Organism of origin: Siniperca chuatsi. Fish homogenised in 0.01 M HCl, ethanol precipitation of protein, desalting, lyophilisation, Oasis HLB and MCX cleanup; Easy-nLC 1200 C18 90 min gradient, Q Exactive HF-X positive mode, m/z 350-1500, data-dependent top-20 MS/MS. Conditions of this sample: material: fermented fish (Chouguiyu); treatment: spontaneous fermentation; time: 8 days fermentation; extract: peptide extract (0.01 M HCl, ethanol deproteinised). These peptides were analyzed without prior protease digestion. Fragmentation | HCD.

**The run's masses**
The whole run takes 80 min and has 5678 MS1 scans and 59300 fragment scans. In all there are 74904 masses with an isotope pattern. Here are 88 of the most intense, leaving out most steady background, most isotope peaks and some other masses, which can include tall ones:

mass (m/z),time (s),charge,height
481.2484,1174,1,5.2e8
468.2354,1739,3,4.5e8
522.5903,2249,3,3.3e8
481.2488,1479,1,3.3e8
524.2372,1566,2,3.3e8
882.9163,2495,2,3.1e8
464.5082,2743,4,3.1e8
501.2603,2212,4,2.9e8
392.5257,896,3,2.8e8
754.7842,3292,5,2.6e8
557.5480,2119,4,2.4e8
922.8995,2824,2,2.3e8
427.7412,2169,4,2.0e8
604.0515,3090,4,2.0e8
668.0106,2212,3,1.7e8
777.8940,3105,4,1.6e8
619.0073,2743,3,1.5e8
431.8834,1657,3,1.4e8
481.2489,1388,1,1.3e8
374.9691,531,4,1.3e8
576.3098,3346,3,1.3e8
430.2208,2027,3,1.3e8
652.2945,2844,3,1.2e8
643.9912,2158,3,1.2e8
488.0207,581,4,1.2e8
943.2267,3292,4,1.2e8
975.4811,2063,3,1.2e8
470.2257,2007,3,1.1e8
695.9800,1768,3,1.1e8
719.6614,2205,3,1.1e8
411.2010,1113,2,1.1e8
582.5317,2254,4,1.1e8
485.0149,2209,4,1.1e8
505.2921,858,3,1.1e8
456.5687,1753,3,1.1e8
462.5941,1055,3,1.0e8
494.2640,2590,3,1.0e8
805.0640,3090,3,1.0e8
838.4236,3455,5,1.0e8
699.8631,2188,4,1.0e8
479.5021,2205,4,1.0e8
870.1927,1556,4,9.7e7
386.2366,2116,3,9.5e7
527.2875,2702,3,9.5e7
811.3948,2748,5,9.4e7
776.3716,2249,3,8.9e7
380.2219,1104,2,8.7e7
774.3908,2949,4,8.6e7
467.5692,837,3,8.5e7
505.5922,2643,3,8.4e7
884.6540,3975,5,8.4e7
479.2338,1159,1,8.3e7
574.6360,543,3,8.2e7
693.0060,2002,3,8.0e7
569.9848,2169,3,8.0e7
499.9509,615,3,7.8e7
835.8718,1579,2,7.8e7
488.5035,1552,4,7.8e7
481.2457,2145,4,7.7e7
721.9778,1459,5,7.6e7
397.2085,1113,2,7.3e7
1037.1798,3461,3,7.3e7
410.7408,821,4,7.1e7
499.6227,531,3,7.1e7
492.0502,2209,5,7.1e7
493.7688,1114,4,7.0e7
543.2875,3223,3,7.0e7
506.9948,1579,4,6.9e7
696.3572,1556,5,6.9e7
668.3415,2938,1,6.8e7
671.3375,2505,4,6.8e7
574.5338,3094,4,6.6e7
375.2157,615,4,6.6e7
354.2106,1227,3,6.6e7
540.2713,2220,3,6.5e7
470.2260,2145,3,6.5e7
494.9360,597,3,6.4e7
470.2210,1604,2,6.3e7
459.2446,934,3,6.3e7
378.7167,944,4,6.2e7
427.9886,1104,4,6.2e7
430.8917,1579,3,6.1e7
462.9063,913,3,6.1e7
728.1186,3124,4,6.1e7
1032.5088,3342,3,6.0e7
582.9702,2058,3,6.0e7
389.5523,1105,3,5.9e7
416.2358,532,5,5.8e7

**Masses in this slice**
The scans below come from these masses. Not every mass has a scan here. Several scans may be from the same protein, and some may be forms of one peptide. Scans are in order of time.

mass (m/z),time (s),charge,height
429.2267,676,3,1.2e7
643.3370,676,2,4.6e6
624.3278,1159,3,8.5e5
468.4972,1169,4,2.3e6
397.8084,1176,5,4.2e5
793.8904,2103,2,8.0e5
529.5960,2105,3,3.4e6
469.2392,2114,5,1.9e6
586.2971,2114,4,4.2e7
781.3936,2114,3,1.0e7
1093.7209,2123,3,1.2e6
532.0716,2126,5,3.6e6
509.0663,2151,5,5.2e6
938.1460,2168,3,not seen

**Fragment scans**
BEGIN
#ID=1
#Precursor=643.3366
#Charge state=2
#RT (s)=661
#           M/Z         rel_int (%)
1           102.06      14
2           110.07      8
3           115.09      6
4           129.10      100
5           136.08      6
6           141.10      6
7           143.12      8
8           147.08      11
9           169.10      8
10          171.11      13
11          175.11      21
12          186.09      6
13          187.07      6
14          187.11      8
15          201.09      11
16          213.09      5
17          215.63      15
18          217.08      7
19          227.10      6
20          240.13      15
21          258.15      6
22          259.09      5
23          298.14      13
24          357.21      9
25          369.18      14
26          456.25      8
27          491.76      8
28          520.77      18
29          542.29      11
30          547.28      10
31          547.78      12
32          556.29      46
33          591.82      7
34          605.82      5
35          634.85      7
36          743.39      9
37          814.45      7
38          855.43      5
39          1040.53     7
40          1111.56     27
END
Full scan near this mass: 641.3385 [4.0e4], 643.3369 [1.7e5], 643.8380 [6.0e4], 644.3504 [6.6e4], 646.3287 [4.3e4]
Call: KEVKEEPAEAVG
Conf.: very high, 99%
Source protein: Troponin I (B9VJM2, Siniperca chuatsi)
Fragment ions:
| m/z | ion |
|---|---|
| 102.06 | immonium E |
| 175.11 | y2+ |
| 240.13 | b2-H2O+ |
| 258.15 | b2+ |
| 298.14 | int(EPA) |
| 357.21 | b3+ |
| 369.18 | int(PAEA) |
| 456.25 | b8++ |
| 520.77 | b9++ |
| 547.28 | b10-H2O++ |
| 547.78 | b10-NH3++ |
| 556.29 | b10++ |
| 605.82 | b11++ |
| 743.39 | b6+ |
| 1040.53 | b9+ |
| 1111.56 | b10+ |

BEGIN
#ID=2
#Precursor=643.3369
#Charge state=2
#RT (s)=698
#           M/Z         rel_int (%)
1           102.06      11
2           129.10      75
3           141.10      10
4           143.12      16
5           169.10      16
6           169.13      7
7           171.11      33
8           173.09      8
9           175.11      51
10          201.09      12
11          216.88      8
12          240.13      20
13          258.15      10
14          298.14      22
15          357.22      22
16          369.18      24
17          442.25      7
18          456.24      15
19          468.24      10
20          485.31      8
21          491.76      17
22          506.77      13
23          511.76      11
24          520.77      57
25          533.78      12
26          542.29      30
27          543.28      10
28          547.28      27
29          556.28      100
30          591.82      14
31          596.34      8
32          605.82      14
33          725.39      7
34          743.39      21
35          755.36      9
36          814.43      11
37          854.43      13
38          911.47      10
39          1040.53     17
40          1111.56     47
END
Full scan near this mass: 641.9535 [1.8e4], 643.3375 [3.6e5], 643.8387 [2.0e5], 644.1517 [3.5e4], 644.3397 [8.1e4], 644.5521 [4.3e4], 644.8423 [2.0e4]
Same precursor as scan 1. The peaks in common include scan 1's b6+, b8++, b9+, b9++, b10+, b10++, b11++ and y2+.
Call: KEVKEEPAEAVG
Conf.: very high, 99%
Source protein: Troponin I (B9VJM2, Siniperca chuatsi)
Fragment ions:
| m/z | ion |
|---|---|
| 102.06 | immonium E |
| 141.10 | int(PA-CO) |
| 143.12 | int(AV-CO) |
| 169.10 | int(PA) |
| 171.11 | int(AV) |
| 173.09 | int(AE-CO) |
| 175.11 | y2+ |
| 201.09 | int(AE) |
| 240.13 | b2-H2O+ |
| 258.15 | b2+ |
| 298.14 | int(EPA) |
| 357.22 | b3+ |
| 369.18 | int(PAEA) |
| 456.24 | b8++ |
| 468.24 | int(PAEAV) |
| 485.31 | b4+ |
| 511.76 | b9-H2O++ |
| 520.77 | b9++ |
| 543.28 | y6+ |
| 547.28 | b10-H2O++ |
| 556.28 | b10++ |
| 596.34 | b5-H2O+ |
| 605.82 | b11++ |
| 725.39 | b6-H2O+ |
| 743.39 | b6+ |
| 1040.53 | b9+ |
| 1111.56 | b10+ |

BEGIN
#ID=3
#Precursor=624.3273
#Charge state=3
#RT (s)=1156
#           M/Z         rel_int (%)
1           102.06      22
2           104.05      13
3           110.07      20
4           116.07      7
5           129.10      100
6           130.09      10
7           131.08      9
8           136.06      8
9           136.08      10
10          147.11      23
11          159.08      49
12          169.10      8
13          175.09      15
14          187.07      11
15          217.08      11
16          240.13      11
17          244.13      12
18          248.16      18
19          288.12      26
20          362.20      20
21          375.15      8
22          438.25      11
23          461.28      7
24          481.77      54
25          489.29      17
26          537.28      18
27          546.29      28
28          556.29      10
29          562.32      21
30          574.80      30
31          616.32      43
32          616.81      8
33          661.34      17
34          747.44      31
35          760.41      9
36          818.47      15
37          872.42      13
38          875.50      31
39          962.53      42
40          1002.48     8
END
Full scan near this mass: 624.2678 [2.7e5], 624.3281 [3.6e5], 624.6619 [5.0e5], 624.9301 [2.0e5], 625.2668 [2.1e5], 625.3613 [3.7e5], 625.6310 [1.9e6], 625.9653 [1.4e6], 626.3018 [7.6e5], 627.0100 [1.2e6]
Call: KEVKEEPAEAVGDWRK
Conf.: high, 90%
Source protein: Troponin I (B9VJM2, Siniperca chuatsi)
Fragment ions:
| m/z | ion |
|---|---|
| 102.06 | immonium E |
| 129.10 | y1-H2O+ |
| 130.09 | y1-NH3+ |
| 147.11 | y1+ |
| 240.13 | b2-H2O+ |
| 489.29 | y3+ |
| 556.29 | b10++ |
| 661.34 | y5+ |
| 760.41 | y6+ |

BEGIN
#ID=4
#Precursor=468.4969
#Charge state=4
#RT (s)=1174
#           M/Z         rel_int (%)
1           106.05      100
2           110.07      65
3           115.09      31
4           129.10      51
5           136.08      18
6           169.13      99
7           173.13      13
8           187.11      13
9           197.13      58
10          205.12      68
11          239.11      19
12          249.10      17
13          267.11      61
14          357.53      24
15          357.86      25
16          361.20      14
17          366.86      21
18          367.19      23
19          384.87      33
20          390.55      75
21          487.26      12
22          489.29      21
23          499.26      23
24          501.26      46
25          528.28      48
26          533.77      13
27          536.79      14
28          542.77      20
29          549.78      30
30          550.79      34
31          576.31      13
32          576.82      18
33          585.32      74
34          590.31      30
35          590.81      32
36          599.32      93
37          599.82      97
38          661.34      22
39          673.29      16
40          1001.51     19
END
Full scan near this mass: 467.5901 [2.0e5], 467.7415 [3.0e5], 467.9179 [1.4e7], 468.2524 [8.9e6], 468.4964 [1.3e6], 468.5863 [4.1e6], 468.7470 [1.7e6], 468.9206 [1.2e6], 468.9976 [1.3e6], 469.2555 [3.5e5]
Call: KEVKEEPAEAVGDWRK
Conf.: low, 60%
Other possibilities: something else (low, 40%)
Source protein: Troponin I (B9VJM2, Siniperca chuatsi), if the peptide is right
Fragment ions:
| m/z | ion |
|---|---|
| 129.10 | y1-H2O+ |
| 489.29 | y3+ |
| 661.34 | y5+ |

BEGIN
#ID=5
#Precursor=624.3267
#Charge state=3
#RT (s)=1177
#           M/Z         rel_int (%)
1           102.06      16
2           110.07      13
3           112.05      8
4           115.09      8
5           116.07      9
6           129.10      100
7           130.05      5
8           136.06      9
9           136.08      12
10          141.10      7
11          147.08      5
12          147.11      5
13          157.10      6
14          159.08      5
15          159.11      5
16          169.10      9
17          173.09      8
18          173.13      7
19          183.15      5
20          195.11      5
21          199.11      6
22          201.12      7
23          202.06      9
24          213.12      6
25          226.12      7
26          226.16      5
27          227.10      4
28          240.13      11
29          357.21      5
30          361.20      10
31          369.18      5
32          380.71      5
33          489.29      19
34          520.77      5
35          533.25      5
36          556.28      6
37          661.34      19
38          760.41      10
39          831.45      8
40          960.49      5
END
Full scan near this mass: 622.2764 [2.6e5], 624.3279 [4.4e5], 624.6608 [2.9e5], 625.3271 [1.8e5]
Same precursor as scan 3 and at about the same time. The peaks in common include scan 3's b10++, y1+, y3+, y5+ and y6+.
Call: KEVKEEPAEAVGDWRK
Conf.: high, 90%
Source protein: Troponin I (B9VJM2, Siniperca chuatsi)
Fragment ions:
| m/z | ion |
|---|---|
| 102.06 | immonium E |
| 129.10 | y1-H2O+ |
| 147.11 | y1+ |
| 240.13 | b2-H2O+ |
| 357.21 | b3+ |
| 369.18 | int(PAEA) |
| 380.71 | y6++ |
| 489.29 | y3+ |
| 520.77 | b9++ |
| 556.28 | b10++ |
| 661.34 | y5+ |
| 760.41 | y6+ |
| 831.45 | y7+ |
| 960.49 | y8+ |

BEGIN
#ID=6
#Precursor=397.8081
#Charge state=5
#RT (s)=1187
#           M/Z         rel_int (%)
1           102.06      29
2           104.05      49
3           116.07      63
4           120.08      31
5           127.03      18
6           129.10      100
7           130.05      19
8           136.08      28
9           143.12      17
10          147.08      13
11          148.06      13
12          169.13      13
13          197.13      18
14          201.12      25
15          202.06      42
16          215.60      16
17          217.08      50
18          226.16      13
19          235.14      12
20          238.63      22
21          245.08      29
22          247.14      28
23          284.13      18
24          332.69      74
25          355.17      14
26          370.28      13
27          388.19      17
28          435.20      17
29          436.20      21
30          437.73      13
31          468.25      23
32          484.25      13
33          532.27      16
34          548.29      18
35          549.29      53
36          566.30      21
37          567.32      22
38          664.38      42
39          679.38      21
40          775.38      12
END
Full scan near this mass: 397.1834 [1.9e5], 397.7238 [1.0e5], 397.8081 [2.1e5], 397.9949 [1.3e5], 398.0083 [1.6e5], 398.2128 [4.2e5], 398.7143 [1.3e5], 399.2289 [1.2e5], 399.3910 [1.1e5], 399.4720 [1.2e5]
Call: KEVKEEPAEAVGDWRKN
Conf.: low, 60%
Other possibilities: something else (low, 40%)
Source protein: Troponin I (B9VJM2, Siniperca chuatsi), if the peptide is right
Fragment ions:
| m/z | ion |
|---|---|
| 102.06 | immonium E |
| 388.19 | y6++ |
| 437.73 | y7++ |
| 775.38 | y6+ |

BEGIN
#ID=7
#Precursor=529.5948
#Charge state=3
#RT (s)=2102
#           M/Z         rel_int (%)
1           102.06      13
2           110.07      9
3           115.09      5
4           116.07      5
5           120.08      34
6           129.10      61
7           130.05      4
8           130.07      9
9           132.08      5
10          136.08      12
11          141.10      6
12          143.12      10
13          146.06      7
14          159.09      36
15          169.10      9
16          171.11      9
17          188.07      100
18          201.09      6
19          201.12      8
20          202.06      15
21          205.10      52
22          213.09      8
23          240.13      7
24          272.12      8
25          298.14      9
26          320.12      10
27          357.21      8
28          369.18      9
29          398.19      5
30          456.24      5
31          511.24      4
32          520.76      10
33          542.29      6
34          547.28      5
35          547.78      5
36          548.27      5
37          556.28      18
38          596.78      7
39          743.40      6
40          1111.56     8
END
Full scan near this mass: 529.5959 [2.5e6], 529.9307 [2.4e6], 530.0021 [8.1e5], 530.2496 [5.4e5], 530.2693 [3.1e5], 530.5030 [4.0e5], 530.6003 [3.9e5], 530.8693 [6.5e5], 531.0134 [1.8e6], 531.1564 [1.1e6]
Relative to scan 5, this peptide measures about 284.20 Da lighter. Recurring here: scan 5's b3+, b9++ and b10++. Moved by the same mass: that scan's y3+ to 205.10 (y1+ here).
Call: KEVKEEPAEAVGDW
Conf.: very high, 99%
Source protein: Troponin I (B9VJM2, Siniperca chuatsi)
Fragment ions:
| m/z | ion |
|---|---|
| 102.06 | immonium E |
| 159.09 | immonium W |
| 205.10 | y1+ |
| 240.13 | b2-H2O+ |
| 272.12 | int(AEA) |
| 298.14 | int(EPA) |
| 320.12 | y2+ |
| 357.21 | b3+ |
| 369.18 | int(PAEA) |
| 456.24 | b8++ |
| 520.76 | b9++ |
| 547.28 | b10-H2O++ |
| 547.78 | b10-NH3++ |
| 556.28 | b10++ |
| 743.40 | b6+ |
| 1111.56 | b10+ |

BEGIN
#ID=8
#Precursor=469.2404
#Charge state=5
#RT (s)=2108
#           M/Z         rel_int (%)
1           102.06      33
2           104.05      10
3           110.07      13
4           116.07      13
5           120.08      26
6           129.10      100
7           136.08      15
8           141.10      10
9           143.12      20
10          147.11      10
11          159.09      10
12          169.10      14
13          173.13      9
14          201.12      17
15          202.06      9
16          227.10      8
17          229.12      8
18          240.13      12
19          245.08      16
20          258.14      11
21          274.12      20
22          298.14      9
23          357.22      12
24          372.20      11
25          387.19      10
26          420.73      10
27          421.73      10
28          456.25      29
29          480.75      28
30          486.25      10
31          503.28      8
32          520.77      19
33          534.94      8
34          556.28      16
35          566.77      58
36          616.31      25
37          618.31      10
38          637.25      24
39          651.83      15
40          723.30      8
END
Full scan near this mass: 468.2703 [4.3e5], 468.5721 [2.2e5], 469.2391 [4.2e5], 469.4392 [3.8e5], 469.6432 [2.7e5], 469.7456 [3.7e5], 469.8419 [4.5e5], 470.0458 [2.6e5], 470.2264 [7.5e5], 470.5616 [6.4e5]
Relative to scan 5, this peptide measures about 471.21 Da heavier. Shared peaks include scan 5's b3+, b9++ and b10++. Moved by the same mass, divided by the ion's charge: that scan's y1+ to 618.31 (y5+ here), y6++ to 616.31 (y10++ here).
Call: KEVKEEPAEAVGDWRKNIED
Conf.: very high, 99%
Source protein: Troponin I (B9VJM2, Siniperca chuatsi)
Fragment ions:
| m/z | ion |
|---|---|
| 102.06 | immonium E |
| 141.10 | int(PA-CO) |
| 159.09 | immonium W |
| 169.10 | int(PA) |
| 201.12 | int(EV-CO) |
| 227.10 | int(EP) |
| 229.12 | int(EV) |
| 240.13 | b2-H2O+ |
| 245.08 | y2-H2O+ |
| 258.14 | b2+ |
| 298.14 | int(EPA) |
| 357.22 | b3+ |
| 372.20 | b6++ |
| 420.73 | b7++ |
| 456.25 | b8++ |
| 480.75 | y7++ |
| 486.25 | int(EVKE) |
| 520.77 | b9++ |
| 556.28 | b10++ |
| 566.77 | y9++ |
| 616.31 | y10++ |
| 618.31 | y5+ |
| 651.83 | y11++ |

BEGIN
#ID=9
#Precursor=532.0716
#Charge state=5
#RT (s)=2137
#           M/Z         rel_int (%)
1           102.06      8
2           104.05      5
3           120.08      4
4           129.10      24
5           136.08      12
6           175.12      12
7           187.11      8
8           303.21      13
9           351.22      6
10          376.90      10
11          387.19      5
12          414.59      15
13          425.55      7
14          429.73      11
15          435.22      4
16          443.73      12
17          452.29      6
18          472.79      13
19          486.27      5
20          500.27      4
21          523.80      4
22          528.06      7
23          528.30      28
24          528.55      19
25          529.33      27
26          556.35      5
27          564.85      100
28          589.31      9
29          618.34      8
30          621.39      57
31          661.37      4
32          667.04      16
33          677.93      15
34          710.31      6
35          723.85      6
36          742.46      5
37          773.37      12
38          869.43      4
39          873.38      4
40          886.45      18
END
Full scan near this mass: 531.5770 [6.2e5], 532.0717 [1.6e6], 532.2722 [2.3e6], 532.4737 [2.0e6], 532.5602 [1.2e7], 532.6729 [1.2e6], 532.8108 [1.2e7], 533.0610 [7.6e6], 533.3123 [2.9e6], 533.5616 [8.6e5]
Call: KEVKEEPAEAVGDWRKNIEDKAD
Conf.: low, 60%
Other possibilities: something else (low, 40%)
Source protein: Troponin I (B9VJM2, Siniperca chuatsi), if the peptide is right
Fragment ions:
| m/z | ion |
|---|---|
| 102.06 | immonium E |
| 425.55 | y10+++ |
| 723.85 | y12++ |

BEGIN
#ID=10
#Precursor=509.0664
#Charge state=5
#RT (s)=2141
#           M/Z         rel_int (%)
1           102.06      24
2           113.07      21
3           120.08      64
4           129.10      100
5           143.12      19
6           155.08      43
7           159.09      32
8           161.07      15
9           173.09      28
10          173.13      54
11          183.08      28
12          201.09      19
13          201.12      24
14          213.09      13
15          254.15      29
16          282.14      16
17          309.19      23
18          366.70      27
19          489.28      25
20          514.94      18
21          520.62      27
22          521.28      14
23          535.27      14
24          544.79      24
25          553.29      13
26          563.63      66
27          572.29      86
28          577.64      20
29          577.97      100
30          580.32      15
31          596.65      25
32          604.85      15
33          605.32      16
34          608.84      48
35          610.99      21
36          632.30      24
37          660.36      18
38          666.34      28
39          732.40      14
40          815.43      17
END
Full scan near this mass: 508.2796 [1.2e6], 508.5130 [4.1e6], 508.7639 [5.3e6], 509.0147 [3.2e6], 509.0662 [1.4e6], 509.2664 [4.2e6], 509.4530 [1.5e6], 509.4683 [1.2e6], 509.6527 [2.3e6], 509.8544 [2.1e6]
Call: KEVKEEPAEAVGDWRKNIEDKA
Conf.: low, 60%
Other possibilities: something else (low, 40%)
Source protein: Troponin I (B9VJM2, Siniperca chuatsi), if the peptide is right
Fragment ions:
| m/z | ion |
|---|---|
| 102.06 | immonium E |
| 159.09 | immonium W |
| 201.12 | y2-NH3+ |
| 580.32 | y9++ |
| 666.34 | y11++ |

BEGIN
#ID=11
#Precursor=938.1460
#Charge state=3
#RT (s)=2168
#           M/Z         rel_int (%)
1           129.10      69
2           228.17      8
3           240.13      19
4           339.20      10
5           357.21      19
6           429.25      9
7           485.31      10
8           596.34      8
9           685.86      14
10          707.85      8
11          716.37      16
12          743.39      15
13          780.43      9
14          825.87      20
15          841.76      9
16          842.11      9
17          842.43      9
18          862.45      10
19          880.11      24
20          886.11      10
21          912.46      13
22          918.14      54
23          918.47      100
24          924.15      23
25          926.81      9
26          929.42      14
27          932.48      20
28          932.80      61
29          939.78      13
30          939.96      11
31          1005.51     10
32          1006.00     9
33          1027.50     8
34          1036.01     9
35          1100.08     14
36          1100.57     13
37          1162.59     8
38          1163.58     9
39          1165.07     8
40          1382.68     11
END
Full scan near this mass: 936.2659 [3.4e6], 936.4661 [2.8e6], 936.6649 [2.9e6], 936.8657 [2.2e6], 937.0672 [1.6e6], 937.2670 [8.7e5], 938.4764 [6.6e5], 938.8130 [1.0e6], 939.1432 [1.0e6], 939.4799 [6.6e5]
Compared with scan 2, this peptide measures about 1526.76 Da heavier. Recurring here: scan 2's b3+, b4+ and b6+.
Call: KEVKEEPAEAVGDWRKNIEDKADR
Conf.: low, 60%
Other possibilities: something else (low, 40%)
Source protein: Troponin I (B9VJM2, Siniperca chuatsi), if the peptide is right
Fragment ions:
| m/z | ion |
|---|---|
| 240.13 | b2-H2O+ |
| 339.20 | b3-H2O+ |
| 357.21 | b3+ |
| 485.31 | b4+ |
| 596.34 | b5-H2O+ |
| 743.39 | b6+ |
| 842.43 | y14-H2O++ |
| 918.47 | b16-NH3++ |
| 1382.68 | b13+ |

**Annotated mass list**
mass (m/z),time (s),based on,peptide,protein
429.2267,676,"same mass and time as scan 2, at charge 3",KEVKEEPAEAVG,Troponin I (B9VJM2)
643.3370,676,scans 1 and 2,KEVKEEPAEAVG,Troponin I (B9VJM2)
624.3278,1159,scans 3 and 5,KEVKEEPAEAVGDWRK,Troponin I (B9VJM2)
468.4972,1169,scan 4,KEVKEEPAEAVGDWRK (uncertain),"Troponin I (B9VJM2), if the peptide is right"
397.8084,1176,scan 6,KEVKEEPAEAVGDWRKN (uncertain),"Troponin I (B9VJM2), if the peptide is right"
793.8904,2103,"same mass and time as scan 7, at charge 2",KEVKEEPAEAVGDW,Troponin I (B9VJM2)
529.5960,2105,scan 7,KEVKEEPAEAVGDW,Troponin I (B9VJM2)
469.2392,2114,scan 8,KEVKEEPAEAVGDWRKNIED,Troponin I (B9VJM2)
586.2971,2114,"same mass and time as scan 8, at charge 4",KEVKEEPAEAVGDWRKNIED,Troponin I (B9VJM2)
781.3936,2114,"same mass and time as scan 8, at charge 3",KEVKEEPAEAVGDWRKNIED,Troponin I (B9VJM2)
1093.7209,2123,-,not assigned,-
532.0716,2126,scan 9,KEVKEEPAEAVGDWRKNIEDKAD (uncertain),"Troponin I (B9VJM2), if the peptide is right"
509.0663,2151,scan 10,KEVKEEPAEAVGDWRKNIEDKA (uncertain),"Troponin I (B9VJM2), if the peptide is right"
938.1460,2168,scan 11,KEVKEEPAEAVGDWRKNIEDKADR (uncertain),"Troponin I (B9VJM2), if the peptide is right"

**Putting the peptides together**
- Scans 1, 2, 3, 5, 7 and 8: 4 peptides of Troponin I (B9VJM2, Siniperca chuatsi). These scans cover residues 141-160 of its 171 residues. Scans 4, 6, 9, 10 and 11 may belong here too.